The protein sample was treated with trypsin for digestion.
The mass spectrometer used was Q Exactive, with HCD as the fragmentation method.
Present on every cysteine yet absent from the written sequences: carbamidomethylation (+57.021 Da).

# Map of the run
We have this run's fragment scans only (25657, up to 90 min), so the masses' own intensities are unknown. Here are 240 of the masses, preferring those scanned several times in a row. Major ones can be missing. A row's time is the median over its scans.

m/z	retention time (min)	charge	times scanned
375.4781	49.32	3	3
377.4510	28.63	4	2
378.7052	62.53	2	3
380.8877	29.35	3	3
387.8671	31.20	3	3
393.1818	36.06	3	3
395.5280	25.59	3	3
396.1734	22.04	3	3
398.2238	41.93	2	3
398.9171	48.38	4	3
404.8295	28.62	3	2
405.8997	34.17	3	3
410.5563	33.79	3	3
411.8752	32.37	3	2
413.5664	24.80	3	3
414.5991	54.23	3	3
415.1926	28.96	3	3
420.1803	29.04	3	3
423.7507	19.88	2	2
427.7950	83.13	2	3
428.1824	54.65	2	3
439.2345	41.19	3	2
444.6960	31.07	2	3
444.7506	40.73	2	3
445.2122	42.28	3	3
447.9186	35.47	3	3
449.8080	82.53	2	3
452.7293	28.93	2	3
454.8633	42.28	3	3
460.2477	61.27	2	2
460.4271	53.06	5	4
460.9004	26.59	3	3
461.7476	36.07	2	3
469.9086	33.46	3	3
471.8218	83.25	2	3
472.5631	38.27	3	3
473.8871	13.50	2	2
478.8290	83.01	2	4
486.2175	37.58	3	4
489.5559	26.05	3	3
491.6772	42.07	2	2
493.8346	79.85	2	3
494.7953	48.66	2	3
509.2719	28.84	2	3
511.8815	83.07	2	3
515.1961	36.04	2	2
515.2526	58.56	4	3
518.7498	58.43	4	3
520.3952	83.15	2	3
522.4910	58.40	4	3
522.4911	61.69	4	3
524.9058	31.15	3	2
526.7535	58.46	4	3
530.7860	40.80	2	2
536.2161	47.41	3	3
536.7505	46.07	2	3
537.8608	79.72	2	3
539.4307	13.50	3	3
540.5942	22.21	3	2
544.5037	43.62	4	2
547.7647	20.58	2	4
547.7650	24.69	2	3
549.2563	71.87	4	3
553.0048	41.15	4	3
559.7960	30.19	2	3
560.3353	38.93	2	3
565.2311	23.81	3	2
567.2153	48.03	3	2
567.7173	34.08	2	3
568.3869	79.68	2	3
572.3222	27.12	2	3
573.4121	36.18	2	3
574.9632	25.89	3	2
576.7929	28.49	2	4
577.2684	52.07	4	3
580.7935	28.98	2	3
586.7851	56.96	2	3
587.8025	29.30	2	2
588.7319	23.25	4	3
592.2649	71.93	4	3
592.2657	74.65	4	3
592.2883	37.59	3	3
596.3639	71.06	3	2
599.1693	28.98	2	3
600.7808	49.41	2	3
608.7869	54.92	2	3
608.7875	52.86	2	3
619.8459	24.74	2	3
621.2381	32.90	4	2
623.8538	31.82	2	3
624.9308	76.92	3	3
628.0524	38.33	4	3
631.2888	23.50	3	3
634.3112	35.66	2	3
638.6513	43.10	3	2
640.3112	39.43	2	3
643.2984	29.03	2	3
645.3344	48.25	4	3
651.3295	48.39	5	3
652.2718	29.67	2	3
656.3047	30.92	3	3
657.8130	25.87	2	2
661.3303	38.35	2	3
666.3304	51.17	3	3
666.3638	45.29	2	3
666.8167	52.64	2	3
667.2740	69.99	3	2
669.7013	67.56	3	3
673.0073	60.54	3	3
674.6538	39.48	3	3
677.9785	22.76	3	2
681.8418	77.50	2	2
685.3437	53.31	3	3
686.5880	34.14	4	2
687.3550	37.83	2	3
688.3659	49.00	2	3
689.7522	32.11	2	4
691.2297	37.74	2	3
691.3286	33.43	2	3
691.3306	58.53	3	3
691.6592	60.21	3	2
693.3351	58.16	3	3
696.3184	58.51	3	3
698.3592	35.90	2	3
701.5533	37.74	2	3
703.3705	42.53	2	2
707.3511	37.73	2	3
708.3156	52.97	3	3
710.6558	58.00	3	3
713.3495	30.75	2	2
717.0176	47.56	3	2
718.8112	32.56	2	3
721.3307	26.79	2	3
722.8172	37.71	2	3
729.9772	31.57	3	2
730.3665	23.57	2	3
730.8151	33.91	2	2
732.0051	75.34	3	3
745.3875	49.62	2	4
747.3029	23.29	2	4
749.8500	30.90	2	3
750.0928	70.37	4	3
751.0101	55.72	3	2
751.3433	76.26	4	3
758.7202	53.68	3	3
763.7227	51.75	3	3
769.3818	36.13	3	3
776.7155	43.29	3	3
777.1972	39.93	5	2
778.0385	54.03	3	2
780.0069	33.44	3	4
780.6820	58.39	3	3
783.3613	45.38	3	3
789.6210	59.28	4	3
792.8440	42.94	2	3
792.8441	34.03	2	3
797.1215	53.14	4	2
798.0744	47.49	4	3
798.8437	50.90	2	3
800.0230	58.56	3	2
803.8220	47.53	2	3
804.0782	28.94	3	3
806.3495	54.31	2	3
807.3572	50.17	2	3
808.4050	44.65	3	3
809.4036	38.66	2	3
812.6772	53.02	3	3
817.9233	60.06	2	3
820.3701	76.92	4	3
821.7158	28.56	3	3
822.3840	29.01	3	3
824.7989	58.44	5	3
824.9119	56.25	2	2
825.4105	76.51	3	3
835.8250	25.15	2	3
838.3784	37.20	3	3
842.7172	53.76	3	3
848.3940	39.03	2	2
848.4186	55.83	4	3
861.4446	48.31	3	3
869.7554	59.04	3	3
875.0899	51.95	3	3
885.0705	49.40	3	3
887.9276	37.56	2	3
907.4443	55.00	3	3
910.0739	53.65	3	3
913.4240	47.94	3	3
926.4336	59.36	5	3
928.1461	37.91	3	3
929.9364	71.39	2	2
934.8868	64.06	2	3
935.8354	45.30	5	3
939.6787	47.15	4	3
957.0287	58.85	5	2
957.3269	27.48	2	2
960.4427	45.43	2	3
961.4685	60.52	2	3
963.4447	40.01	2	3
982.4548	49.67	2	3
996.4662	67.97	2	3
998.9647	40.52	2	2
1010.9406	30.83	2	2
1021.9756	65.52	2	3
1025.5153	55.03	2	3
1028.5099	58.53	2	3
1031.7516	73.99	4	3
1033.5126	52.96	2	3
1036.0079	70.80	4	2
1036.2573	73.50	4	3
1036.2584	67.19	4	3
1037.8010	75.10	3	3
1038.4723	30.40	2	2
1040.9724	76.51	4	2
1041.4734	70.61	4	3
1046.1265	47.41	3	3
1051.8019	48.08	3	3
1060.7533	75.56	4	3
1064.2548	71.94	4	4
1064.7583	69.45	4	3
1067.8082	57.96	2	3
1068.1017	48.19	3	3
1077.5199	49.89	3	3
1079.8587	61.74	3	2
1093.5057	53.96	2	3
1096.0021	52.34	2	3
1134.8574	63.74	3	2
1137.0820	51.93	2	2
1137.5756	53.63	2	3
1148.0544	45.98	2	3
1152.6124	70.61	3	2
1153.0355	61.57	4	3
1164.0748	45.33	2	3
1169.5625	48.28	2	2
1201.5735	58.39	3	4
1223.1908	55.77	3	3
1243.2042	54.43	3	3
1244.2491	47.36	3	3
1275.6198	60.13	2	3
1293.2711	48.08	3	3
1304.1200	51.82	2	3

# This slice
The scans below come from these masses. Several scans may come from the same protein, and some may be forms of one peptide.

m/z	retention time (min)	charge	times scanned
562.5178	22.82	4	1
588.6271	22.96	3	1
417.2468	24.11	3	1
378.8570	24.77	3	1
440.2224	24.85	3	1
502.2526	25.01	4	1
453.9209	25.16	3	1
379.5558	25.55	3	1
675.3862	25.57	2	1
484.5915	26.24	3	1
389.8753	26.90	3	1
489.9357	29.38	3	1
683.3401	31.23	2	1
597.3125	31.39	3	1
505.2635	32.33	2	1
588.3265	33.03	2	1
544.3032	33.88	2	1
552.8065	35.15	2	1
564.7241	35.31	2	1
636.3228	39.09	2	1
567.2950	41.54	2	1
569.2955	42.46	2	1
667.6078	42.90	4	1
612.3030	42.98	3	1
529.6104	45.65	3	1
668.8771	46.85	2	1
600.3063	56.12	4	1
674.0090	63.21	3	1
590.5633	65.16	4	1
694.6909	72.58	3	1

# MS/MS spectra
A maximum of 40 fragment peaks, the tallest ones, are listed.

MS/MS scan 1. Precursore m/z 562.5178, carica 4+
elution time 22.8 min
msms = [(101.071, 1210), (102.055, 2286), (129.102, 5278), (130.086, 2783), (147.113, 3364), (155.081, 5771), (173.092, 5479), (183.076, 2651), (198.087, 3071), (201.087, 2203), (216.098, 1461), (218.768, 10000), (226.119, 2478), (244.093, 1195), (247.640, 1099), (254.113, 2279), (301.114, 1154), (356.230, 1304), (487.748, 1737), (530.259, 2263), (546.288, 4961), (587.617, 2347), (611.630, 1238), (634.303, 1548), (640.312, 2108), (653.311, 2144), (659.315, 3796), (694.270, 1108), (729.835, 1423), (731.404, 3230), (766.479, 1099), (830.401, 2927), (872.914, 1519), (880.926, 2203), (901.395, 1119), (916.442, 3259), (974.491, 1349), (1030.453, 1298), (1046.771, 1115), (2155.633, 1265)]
Top candidate: EAAGSATGDRDLENEGKGDQVK [0.90]
Fragment annotation:
101.071 → immonium Q
102.055 → a1
129.102 → y1-18
130.086 → y1-17
147.113 → y1
173.092 → a2
183.076 → b2-18
198.087 → int. AGS-18
201.087 → b2
216.098 → int. AGS
244.093 → int. EN
254.113 → b3-18
301.114 → int. NEG
356.230 → y3-18
487.748 → y9^2
530.259 → y21^4
546.288 → y5
587.617 → y16^3
640.312 → y18^3
659.315 → y19^3
731.404 → y7
830.401 → y15^2
880.926 → y16^2
916.442 → y17^2
974.491 → y9

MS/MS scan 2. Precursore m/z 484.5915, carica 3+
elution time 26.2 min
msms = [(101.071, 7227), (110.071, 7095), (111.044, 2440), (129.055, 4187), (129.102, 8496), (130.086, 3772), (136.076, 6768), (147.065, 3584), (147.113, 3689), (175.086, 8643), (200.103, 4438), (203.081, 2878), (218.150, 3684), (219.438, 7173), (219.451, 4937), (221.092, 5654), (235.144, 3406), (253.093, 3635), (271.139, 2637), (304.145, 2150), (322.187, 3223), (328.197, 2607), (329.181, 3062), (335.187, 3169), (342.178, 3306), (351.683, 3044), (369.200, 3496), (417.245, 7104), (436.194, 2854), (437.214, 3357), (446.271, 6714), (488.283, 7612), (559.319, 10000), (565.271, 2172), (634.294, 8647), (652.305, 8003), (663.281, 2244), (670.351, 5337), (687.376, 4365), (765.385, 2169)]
Top candidate: ALHDQSLQAAAQAK [0.99]
Fragment annotation:
101.071 → immonium Q
110.071 → immonium H
129.102 → y1-18
130.086 → y1-17
147.113 → y1
200.103 → int. QA
218.150 → y2
253.093 → int. HD
271.139 → int. QAA
322.187 → b3
328.197 → y3-18
329.181 → y3-17
342.178 → int. QAAA
417.245 → y4
437.214 → b4
488.283 → y5
559.319 → y6
565.271 → b5
634.294 → b6-18
652.305 → b6
670.351 → y7-17
687.376 → y7
765.385 → b7

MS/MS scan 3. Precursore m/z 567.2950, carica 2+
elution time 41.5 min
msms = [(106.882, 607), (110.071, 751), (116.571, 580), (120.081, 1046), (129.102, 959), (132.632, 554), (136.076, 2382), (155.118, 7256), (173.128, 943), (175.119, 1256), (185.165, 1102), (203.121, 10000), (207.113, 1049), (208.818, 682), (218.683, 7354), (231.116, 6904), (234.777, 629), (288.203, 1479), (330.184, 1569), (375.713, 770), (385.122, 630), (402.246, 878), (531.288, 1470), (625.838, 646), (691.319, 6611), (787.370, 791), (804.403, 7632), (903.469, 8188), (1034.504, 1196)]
Top candidate: VMVICENLR [0.99]
Fragment annotation:
175.119 → y1
203.121 → a2
231.116 → b2
288.203 → y2
330.184 → b3
402.246 → y3
531.288 → y4
691.319 → y5
787.370 → y6-17
804.403 → y6
903.469 → y7
1034.504 → y8

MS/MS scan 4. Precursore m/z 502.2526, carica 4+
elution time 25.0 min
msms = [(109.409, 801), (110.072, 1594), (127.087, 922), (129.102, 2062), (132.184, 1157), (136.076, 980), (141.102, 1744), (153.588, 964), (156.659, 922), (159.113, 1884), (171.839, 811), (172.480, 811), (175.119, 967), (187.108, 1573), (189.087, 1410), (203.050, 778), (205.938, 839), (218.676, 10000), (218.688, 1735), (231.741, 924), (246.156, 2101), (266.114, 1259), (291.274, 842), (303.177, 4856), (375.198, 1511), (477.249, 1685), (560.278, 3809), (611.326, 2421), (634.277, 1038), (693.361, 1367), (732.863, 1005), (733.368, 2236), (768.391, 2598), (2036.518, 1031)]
Top candidate: VSEGPAGADGRPVGSHLDQR picked at isotope +1 [0.90]
Fragment annotation:
110.072 → immonium H
159.113 → a2
175.119 → y1
187.108 → b2
303.177 → y2
611.326 → y11^2
732.863 → y14^2
733.368 → y14^2 M+1
768.391 → y15^2

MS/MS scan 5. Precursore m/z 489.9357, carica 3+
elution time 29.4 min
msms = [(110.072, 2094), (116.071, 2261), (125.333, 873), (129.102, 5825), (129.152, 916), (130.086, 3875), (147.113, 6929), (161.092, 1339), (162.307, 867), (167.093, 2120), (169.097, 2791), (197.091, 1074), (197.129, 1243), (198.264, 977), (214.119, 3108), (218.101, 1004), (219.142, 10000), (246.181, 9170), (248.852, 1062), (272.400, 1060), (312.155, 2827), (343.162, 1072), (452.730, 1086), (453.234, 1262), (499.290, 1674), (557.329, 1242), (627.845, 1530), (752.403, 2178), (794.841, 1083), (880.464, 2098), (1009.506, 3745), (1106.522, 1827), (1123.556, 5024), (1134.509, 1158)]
Top candidate: VNEQGNRIPVDVK [0.99]
Fragment annotation:
129.102 → y1-18
130.086 → y1-17
147.113 → y1
197.091 → b2-17
214.119 → b2
246.181 → y2
312.155 → int. PVD
343.162 → b3
499.290 → y9^2
557.329 → y5
627.845 → y11^2

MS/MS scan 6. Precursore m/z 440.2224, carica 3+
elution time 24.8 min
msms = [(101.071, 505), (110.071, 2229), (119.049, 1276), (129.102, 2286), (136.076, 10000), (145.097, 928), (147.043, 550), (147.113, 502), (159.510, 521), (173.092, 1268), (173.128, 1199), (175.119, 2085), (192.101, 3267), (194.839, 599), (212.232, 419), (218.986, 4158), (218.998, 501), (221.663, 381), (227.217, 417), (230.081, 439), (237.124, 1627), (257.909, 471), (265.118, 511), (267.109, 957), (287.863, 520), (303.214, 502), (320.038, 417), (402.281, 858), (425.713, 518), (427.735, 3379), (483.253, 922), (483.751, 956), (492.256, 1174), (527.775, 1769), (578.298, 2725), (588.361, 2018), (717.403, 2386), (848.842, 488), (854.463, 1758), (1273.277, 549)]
Top candidate: YTAEHEWVKR [0.99]
Fragment annotation:
110.071 → immonium H
136.076 → immonium Y
145.097 → int. TA-28
173.092 → int. TA
175.119 → y1
237.124 → a2
265.118 → b2
267.109 → int. EH
303.214 → y2
402.281 → y3
427.735 → y6^2
483.253 → y7-18^2
483.751 → y7-18^2 M+1
492.256 → y7^2
527.775 → y8^2
578.298 → y9^2
588.361 → y4
717.403 → y5
854.463 → y6

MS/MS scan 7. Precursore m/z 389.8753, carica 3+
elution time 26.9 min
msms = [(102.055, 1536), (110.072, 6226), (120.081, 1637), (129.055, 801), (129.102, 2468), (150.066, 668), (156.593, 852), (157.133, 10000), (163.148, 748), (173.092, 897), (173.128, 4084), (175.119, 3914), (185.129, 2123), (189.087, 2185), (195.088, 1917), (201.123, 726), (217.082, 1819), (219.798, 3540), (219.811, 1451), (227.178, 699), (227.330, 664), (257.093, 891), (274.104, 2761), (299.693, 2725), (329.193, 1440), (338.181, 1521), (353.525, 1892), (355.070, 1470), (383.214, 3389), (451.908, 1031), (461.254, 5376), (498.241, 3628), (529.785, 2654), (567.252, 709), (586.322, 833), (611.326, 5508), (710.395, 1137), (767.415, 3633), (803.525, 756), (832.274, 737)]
Top candidate: LASEGVIDAHR [0.99]
Fragment annotation:
102.055 → immonium E
110.072 → immonium H
156.593 → y2^2
157.133 → a2
175.119 → y1
185.129 → b2
189.087 → int. SE-28
217.082 → int. SE
274.104 → int. SEG
383.214 → y3
498.241 → y4
611.326 → y5
710.395 → y6
767.415 → y7

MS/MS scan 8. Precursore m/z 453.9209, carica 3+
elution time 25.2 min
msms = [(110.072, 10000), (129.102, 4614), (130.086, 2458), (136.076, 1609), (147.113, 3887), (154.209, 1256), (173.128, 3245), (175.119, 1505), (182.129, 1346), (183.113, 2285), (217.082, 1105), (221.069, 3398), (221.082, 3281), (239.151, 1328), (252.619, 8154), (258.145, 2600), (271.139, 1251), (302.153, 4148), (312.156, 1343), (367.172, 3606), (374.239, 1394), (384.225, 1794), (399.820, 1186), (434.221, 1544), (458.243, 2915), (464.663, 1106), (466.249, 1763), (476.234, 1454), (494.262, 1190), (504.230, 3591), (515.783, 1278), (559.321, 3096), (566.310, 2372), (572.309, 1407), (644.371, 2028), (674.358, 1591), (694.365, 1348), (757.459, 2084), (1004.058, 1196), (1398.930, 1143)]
Top candidate: HSAAHVLAQAVQK [0.99]
Fragment annotation:
110.072 → immonium H
129.102 → y1-18
130.086 → y1-17
147.113 → y1
252.619 → b5^2
258.145 → y2-17
271.139 → int. AQA
302.153 → b6^2
367.172 → b4
374.239 → y3
384.225 → int. LAQA
458.243 → b9^2
476.234 → a5
504.230 → b5
644.371 → y6
757.459 → y7

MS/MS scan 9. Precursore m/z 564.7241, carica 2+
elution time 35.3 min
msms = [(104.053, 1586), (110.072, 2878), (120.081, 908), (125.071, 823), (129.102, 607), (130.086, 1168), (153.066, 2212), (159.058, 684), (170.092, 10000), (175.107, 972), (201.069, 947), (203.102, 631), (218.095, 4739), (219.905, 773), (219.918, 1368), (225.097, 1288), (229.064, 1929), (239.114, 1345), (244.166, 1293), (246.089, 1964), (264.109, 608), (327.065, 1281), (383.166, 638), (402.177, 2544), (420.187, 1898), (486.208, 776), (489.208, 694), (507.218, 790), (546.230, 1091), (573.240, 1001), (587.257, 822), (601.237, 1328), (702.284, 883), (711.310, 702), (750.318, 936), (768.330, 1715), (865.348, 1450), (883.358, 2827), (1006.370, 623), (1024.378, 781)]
Top candidate: NMDGFGSHTY [0.99]
Fragment annotation:
104.053 → immonium M
110.072 → immonium H
120.081 → immonium F
218.095 → a2
225.097 → int. SH
229.064 → b2-17
239.114 → int. HT
246.089 → b2
383.166 → int. GSHT
402.177 → y3-18
420.187 → y3
489.208 → y4-18
507.218 → y4
546.230 → y5-18
711.310 → y6
750.318 → y7-18
768.330 → y7
865.348 → y8-18
883.358 → y8

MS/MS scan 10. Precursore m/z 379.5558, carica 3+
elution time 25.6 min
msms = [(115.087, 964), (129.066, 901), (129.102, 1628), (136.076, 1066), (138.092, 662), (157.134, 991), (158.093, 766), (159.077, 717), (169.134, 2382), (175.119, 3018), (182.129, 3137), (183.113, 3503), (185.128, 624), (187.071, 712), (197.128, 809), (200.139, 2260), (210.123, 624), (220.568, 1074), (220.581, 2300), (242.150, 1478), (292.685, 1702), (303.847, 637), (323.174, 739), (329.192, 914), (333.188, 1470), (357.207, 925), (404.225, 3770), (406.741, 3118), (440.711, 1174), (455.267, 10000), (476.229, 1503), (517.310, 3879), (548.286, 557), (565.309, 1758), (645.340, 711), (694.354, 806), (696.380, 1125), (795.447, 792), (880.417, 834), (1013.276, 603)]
Top candidate: QVPVEVRPGR [0.99]
Fragment annotation:
158.093 → y1-17
175.119 → y1
200.139 → a2
210.123 → b2-18
292.685 → y5^2
303.847 → y8^3
329.192 → y3
357.207 → y6^2
406.741 → y7^2
455.267 → y8^2
696.380 → y6-17
795.447 → y7-17

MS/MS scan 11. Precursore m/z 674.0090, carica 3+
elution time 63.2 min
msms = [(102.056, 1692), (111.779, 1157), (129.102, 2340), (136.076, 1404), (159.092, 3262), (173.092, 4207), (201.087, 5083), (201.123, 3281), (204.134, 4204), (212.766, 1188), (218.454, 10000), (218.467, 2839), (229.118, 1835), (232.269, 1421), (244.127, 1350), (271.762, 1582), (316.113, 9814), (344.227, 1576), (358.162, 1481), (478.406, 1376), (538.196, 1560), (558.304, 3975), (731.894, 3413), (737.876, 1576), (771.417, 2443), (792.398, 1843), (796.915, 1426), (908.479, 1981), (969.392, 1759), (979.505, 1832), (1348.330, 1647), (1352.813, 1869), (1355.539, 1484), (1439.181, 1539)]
Top candidate: AEDIELALDAAHAAAPAWGK [0.90]
Fragment annotation:
102.056 → immonium E
129.102 → y1-18
159.092 → immonium W
173.092 → a2
201.087 → b2
201.123 → int. DI-28
204.134 → y2
229.118 → int. DI
316.113 → b3
358.162 → int. EDI
558.304 → y5
731.894 → y15^2
771.417 → y8
908.479 → y9
979.505 → y10

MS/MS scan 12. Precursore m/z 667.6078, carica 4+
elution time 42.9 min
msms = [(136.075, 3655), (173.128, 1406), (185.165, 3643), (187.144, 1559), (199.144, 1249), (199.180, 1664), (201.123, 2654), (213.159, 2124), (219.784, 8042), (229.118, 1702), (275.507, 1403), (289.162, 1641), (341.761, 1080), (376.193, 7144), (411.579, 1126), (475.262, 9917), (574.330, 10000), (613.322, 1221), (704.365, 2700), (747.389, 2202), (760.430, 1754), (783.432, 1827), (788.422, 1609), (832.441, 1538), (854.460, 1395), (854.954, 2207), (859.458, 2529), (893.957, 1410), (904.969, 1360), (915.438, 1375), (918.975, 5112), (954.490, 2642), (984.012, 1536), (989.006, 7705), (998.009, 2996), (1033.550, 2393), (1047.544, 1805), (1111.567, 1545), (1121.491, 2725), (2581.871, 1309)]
Top candidate: VTSREPIVGGDRPELTEASVVVSGGR [0.90]
Fragment annotation:
173.128 → a2
185.165 → int. IV-28
199.144 → int. VV
201.123 → b2
213.159 → int. IV
289.162 → y3
376.193 → y4
475.262 → y5
574.330 → y6
747.389 → b14^2
760.430 → y8
783.432 → b7
854.460 → b16^2
854.954 → b16^2 M+1
918.975 → b17^2
954.490 → b18^2
989.006 → b19-18^2
998.009 → b19^2
1047.544 → b20^2
1111.567 → b11

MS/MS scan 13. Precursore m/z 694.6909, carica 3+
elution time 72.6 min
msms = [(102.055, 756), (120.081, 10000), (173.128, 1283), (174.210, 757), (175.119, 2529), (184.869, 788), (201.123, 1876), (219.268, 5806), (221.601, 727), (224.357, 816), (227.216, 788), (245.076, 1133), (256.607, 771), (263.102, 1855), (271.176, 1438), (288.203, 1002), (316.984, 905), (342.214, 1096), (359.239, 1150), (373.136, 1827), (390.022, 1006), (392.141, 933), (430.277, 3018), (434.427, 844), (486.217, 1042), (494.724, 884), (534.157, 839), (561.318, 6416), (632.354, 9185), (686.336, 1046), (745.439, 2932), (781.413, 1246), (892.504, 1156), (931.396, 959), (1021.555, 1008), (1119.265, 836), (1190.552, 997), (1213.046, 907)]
Top candidate: SLIQEDIFDEFLAMAAIR [0.99]
Fragment annotation:
102.055 → immonium E
120.081 → immonium F
173.128 → a2
175.119 → y1
201.123 → b2
245.076 → int. ED
263.102 → int. FD
271.176 → y2-17
288.203 → y2
342.214 → y3-17
359.239 → y3
373.136 → int. QED
430.277 → y4
486.217 → int. IQED
561.318 → y5
632.354 → y6
686.336 → b6
745.439 → y7
781.413 → b7-18
892.504 → y8
1021.555 → y9
1190.552 → b10

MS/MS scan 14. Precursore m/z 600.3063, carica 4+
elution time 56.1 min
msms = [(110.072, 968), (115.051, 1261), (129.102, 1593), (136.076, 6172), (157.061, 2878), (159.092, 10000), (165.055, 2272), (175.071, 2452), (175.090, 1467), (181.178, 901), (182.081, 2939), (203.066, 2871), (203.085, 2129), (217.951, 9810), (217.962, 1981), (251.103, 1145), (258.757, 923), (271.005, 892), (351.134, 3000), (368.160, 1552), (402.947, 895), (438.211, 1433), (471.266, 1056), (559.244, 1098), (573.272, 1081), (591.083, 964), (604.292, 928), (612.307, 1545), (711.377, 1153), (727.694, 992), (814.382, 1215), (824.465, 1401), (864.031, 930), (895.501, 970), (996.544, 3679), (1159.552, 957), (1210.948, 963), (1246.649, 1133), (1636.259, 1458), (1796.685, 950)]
Top candidate: SDGGKNPQAGLDYVTALVNDHVK [0.90]
Fragment annotation:
110.072 → immonium H
129.102 → y1-18
136.076 → immonium Y
175.071 → a2
203.066 → b2
559.244 → b6
612.307 → y5
711.377 → y6
824.465 → y7
895.501 → y8
996.544 → y9

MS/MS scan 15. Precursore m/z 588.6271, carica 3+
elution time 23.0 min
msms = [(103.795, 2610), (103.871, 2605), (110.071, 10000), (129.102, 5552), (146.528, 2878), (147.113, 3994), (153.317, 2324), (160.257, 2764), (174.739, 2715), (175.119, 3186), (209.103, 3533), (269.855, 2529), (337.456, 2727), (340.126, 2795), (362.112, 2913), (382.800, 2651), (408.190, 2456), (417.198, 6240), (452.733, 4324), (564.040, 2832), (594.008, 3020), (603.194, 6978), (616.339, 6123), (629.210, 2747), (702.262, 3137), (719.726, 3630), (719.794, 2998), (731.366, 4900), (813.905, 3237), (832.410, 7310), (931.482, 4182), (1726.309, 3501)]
Top candidate: HAETHKEVTDGAEALR [0.90]
Fragment annotation:
110.071 → immonium H
175.119 → y1
209.103 → b2
408.190 → b7-18^2
417.198 → b7^2
616.339 → y6
731.366 → y7
813.905 → y15^2
832.410 → y8
931.482 → y9

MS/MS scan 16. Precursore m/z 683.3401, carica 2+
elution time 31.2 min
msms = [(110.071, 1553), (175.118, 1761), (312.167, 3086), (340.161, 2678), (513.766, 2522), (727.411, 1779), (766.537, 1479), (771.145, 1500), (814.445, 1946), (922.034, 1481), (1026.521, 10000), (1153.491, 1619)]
Top candidate: GGGPAPDSPEAIAAR [0.90]
Fragment annotation:
175.118 → y1
312.167 → a5
340.161 → b5
513.766 → y10^2
727.411 → y7
814.445 → y8
1026.521 → y10

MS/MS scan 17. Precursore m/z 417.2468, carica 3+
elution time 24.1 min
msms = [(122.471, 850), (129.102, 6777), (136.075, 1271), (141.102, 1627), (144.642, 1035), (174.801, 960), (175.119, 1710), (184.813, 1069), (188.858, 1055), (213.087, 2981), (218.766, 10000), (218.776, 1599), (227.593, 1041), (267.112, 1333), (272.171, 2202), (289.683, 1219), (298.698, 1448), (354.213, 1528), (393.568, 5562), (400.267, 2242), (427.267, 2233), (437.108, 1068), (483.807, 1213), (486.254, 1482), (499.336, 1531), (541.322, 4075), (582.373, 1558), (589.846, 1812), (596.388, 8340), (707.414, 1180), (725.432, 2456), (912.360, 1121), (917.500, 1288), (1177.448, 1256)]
Top candidate: APDLKEPVKPR [0.99]
Fragment annotation:
141.102 → a2
175.119 → y1
213.087 → int. PD
272.171 → y2
298.698 → y5^2
354.213 → y6-18^2
393.568 → y10^3
400.267 → y3
427.267 → y7^2
483.807 → y8^2
486.254 → int. DLKE
499.336 → y4
541.322 → y9^2
589.846 → y10^2
596.388 → y5
707.414 → y6-18
725.432 → y6

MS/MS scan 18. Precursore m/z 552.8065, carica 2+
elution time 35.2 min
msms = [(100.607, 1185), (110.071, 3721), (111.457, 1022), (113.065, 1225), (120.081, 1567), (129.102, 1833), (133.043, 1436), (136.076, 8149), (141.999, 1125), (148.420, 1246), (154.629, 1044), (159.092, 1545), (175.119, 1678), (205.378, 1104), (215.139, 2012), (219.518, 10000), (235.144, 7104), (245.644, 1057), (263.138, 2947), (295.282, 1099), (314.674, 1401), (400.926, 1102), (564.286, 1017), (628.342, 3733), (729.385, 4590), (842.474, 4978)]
Top candidate: YVITPEQVR [0.99]
Fragment annotation:
136.076 → immonium Y
175.119 → y1
215.139 → int. IT
235.144 → a2
263.138 → b2
314.674 → y5^2
628.342 → y5
729.385 → y6
842.474 → y7

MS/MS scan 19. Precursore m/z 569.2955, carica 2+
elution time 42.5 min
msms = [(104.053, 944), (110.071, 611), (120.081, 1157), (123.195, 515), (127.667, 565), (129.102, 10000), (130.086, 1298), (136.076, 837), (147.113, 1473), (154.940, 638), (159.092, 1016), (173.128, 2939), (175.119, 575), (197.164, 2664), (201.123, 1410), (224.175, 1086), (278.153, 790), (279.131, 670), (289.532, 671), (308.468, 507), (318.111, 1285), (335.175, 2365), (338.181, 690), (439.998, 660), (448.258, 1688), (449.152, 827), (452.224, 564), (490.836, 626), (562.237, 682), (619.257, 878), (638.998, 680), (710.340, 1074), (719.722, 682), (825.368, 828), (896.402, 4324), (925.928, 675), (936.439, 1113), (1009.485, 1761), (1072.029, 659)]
Top candidate: KIADMMIGMK [0.99]
Fragment annotation:
104.053 → immonium M
129.102 → y1-18
130.086 → y1-17
147.113 → y1
224.175 → b2-18
278.153 → y2
318.111 → int. ADM
335.175 → y3
448.258 → y4
449.152 → int. ADMM
710.340 → y6
825.368 → y7
896.402 → y8
1009.485 → y9

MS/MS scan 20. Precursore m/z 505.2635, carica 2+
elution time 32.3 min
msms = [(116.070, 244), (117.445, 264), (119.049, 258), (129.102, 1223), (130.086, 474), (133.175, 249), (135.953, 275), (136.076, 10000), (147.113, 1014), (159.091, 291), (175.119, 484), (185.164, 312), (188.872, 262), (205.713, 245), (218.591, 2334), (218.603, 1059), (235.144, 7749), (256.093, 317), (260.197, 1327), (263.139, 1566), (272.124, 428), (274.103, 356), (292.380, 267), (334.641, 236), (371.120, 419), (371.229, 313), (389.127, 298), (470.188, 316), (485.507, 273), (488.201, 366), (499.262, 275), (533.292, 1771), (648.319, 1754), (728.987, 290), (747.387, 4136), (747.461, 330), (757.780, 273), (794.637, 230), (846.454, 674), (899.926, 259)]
Top candidate: YVVDGSELK [0.99]
Fragment annotation:
129.102 → y1-18
130.086 → y1-17
136.076 → immonium Y
147.113 → y1
235.144 → a2
256.093 → int. GSE-18
260.197 → y2
263.139 → b2
272.124 → int. VDG
274.103 → int. GSE
371.229 → y3-18
389.127 → int. DGSE
533.292 → y5
648.319 → y6
747.387 → y7
846.454 → y8

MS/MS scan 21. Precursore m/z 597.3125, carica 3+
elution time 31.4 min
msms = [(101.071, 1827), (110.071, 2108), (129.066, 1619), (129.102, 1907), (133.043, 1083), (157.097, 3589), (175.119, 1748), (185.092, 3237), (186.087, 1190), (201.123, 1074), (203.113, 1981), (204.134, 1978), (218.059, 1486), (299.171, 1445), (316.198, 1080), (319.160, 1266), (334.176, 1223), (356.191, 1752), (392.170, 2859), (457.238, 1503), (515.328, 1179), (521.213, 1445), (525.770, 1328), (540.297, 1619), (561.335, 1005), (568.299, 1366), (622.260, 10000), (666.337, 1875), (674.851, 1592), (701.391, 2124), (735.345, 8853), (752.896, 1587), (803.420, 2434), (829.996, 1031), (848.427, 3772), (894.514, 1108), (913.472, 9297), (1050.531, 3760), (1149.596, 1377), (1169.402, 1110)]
Top candidate: SPTGVQAVHPDGEVAVAR [0.99]
Fragment annotation:
101.071 → immonium Q
110.071 → immonium H
157.097 → a2
175.119 → y1
185.092 → b2
299.171 → int. VQA
356.191 → int. GVQA
457.238 → y9^2
515.328 → y5
525.770 → y10^2
568.299 → y17^3
666.337 → y13-17^2
674.851 → y13^2
701.391 → y7
752.896 → y15^2
803.420 → y16^2
913.472 → y9
1050.531 → y10
1149.596 → y11

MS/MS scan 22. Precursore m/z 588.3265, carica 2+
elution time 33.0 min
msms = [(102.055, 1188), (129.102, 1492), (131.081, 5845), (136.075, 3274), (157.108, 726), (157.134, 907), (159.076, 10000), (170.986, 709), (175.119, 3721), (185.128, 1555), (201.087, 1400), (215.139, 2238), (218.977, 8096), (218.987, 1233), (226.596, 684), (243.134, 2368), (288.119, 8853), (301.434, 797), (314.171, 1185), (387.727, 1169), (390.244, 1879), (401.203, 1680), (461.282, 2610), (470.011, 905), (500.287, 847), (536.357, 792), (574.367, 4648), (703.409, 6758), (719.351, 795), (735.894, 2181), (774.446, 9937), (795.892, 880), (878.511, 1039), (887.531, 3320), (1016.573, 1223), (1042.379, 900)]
Top candidate: SAELAELASKR picked at isotope +1 [0.99]
Fragment annotation:
102.055 → immonium E
131.081 → a2
157.108 → y1-18
157.134 → int. LA-28
159.076 → b2
175.119 → y1
185.128 → int. LA
201.087 → int. AE
215.139 → int. EL-28
243.134 → int. EL
288.119 → b3
314.171 → int. AEL
387.727 → y7^2
390.244 → y3
401.203 → b4
461.282 → y4
574.367 → y5
703.409 → y6
774.446 → y7
887.531 → y8
1016.573 → y9

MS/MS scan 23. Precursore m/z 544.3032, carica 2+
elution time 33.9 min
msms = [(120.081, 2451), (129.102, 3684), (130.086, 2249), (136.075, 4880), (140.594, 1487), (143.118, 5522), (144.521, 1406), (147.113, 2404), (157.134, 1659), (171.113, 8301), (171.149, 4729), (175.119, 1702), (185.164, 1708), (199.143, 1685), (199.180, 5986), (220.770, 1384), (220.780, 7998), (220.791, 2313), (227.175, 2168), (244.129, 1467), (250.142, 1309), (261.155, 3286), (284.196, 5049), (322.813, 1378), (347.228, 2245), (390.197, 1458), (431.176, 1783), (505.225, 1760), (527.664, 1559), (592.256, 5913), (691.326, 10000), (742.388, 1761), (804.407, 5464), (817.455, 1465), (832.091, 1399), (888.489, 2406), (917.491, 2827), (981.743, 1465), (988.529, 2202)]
Top candidate: VALIVSDENK [0.90]; else VALIVSEDNK [0.05]
The evidence is split between these peptides.
Fragment annotation under the best match:
129.102 → y1-18
130.086 → y1-17
143.118 → a2
147.113 → y1
171.113 → b2
199.180 → int. LI-28
227.175 → int. LI
244.129 → y2-17
261.155 → y2
284.196 → b3
390.197 → y3
431.176 → int. VSDE
505.225 → y4
592.256 → y5
691.326 → y6
804.407 → y7
917.491 → y8
988.529 → y9

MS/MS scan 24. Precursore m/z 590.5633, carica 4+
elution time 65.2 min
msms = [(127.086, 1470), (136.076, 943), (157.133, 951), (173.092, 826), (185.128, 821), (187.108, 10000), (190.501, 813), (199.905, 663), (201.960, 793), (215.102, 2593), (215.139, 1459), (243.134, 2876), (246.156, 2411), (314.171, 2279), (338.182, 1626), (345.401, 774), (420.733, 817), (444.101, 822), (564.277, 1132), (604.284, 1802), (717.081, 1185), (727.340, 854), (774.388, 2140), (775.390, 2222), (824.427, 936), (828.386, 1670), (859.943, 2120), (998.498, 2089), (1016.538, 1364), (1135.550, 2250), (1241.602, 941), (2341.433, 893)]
Top candidate: DVLEALAGVIDKHGITYPEYR [0.99]
Fragment annotation:
136.076 → immonium Y
157.133 → int. AL-28
185.128 → int. AL
187.108 → a2
215.102 → b2
215.139 → int. IT
243.134 → int. LE
314.171 → int. LEA
338.182 → y2
564.277 → y4
727.340 → y5
824.427 → y14^2
828.386 → y6
859.943 → y15^2
998.498 → y8
1135.550 → y9

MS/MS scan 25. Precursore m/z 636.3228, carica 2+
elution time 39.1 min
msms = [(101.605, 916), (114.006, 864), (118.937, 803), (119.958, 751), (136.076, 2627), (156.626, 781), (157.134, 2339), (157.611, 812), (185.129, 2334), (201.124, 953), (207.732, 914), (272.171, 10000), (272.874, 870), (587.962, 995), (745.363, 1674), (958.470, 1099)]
Top candidate: LAEGGVAWTDPR [0.90]
Fragment annotation:
157.134 → a2
185.129 → b2
272.171 → y2
745.363 → y6
958.470 → y9

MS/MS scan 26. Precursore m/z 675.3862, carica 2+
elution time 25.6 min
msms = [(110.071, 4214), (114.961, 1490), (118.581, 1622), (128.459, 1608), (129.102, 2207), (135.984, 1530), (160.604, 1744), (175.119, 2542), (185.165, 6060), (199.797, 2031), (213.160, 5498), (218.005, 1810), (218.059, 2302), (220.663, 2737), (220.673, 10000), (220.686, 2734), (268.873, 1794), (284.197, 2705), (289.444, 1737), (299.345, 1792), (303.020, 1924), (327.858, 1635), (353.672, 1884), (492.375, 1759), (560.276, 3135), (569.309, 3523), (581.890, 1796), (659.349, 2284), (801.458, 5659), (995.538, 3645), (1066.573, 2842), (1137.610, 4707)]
Top candidate: IVAAGHSQLVAQR [0.90]
Fragment annotation:
110.071 → immonium H
175.119 → y1
185.165 → a2
213.160 → b2
284.197 → b3
569.309 → y11^2
801.458 → y7
995.538 → y9
1066.573 → y10
1137.610 → y11

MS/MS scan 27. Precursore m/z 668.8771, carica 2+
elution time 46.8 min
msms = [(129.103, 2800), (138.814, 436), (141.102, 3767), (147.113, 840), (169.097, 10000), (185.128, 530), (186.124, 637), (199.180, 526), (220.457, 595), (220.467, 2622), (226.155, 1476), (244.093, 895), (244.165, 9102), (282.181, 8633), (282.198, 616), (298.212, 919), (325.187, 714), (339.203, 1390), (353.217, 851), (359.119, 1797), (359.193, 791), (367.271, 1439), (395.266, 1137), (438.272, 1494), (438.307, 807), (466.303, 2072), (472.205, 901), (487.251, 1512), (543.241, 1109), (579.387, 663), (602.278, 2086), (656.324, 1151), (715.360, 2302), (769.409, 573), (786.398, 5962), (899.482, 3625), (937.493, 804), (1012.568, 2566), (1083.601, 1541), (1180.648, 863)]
Top candidate: GVPALIAIDQDPK [0.99]
Fragment annotation:
129.103 → a2
141.102 → int. PA-28
147.113 → y1
169.097 → int. PA
185.128 → int. AL
226.155 → a3
244.093 → int. DQ
244.165 → y2
282.181 → int. PAL
298.212 → int. ALI
325.187 → b4
359.119 → int. DQD
359.193 → y3
395.266 → int. PALI
438.272 → b5
466.303 → int. PALIA
472.205 → int. IDQD
487.251 → y4
579.387 → int. PALIAI
602.278 → y5
715.360 → y6
786.398 → y7
899.482 → y8
1012.568 → y9
1083.601 → y10
1180.648 → y11

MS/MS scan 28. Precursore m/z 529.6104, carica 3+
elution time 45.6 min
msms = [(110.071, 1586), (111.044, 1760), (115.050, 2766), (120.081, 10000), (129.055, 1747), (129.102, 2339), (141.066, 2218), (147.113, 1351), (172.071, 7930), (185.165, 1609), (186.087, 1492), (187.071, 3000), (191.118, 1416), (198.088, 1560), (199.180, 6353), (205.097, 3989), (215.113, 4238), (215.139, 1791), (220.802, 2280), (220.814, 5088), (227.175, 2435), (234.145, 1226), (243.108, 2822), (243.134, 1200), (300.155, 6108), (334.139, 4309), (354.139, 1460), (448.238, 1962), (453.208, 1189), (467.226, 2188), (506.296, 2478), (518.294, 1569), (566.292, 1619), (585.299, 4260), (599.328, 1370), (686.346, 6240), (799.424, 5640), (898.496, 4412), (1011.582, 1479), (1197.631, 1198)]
Top candidate: GGGAFGELVITHDVSK [0.99]
Fragment annotation:
110.071 → immonium H
115.050 → b2
120.081 → immonium F
129.102 → y1-18
147.113 → y1
172.071 → b3
186.087 → int. GGA
187.071 → int. GE
205.097 → int. FG
215.113 → a4
215.139 → int. IT
234.145 → y2
243.108 → b4
243.134 → int. EL
300.155 → int. GEL
334.139 → int. FGE
354.139 → int. THD
448.238 → y4
453.208 → int. THDV
467.226 → int. ITHD
506.296 → y9^2
585.299 → y5
599.328 → y11^2
686.346 → y6
799.424 → y7
898.496 → y8
1011.582 → y9
1197.631 → y11

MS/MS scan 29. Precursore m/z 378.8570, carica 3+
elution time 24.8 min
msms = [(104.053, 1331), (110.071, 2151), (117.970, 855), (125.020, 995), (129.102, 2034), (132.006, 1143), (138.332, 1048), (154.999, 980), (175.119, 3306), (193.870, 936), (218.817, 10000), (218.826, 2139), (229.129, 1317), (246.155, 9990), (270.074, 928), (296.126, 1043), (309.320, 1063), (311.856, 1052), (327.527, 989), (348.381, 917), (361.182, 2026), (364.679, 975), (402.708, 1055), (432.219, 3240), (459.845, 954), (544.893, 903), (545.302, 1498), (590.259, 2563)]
Top candidate: SKADGMIADAR [0.99]
Fragment annotation:
104.053 → immonium M
175.119 → y1
229.129 → y2-17
246.155 → y2
361.182 → y3
432.219 → y4
545.302 → y5
590.259 → b6

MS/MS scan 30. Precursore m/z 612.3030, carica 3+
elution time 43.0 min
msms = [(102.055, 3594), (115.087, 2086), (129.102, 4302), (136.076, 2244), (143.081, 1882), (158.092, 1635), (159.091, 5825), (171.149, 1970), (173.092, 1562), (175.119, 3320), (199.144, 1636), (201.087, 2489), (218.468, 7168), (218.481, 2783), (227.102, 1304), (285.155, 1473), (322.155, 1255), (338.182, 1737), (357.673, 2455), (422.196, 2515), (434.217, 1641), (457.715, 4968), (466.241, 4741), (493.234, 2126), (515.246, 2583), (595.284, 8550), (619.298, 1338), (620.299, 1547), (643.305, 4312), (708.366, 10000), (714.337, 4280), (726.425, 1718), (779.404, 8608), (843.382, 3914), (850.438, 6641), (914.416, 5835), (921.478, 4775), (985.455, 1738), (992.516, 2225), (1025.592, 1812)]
Top candidate: KAEDAQAEAAAALEQYR [0.99]
Fragment annotation:
102.055 → immonium E
115.087 → int. AA-28
136.076 → immonium Y
143.081 → int. AA
158.092 → y1-17
173.092 → int. AE-28
175.119 → y1
201.087 → int. AE
285.155 → int. AAAA
322.155 → b6^2
338.182 → y2
357.673 → b7^2
422.196 → b8^2
457.715 → b9^2
466.241 → y3
493.234 → b10^2
515.246 → b5
595.284 → y4
643.305 → b6
708.366 → y5
714.337 → b7
779.404 → y6
843.382 → b8
850.438 → y7
914.416 → b9
921.478 → y8
985.455 → b10
992.516 → y9

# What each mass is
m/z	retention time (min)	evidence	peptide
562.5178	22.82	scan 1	EAAGSATGDRDLENEGKGDQVK
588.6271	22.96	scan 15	HAETHKEVTDGAEALR
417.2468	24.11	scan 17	APDLKEPVKPR
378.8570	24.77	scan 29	SKADGMIADAR
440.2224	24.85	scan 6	YTAEHEWVKR
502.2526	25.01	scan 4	VSEGPAGADGRPVGSHLDQR picked at isotope +1
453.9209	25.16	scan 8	HSAAHVLAQAVQK
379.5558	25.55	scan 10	QVPVEVRPGR
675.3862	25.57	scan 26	IVAAGHSQLVAQR
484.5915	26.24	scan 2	ALHDQSLQAAAQAK
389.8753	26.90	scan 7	LASEGVIDAHR
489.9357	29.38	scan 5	VNEQGNRIPVDVK
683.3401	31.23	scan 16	GGGPAPDSPEAIAAR
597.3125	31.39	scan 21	SPTGVQAVHPDGEVAVAR
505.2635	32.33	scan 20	YVVDGSELK
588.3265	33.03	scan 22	SAELAELASKR picked at isotope +1
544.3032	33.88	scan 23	VALIVSDENK
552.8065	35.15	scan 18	YVITPEQVR
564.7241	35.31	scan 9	NMDGFGSHTY
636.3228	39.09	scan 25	LAEGGVAWTDPR
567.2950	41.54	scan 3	VMVICENLR
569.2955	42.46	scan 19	KIADMMIGMK
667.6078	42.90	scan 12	VTSREPIVGGDRPELTEASVVVSGGR
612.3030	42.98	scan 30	KAEDAQAEAAAALEQYR
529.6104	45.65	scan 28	GGGAFGELVITHDVSK
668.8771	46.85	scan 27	GVPALIAIDQDPK
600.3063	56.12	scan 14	SDGGKNPQAGLDYVTALVNDHVK
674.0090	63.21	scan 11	AEDIELALDAAHAAAPAWGK
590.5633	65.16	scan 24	DVLEALAGVIDKHGITYPEYR
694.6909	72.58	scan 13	SLIQEDIFDEFLAMAAIR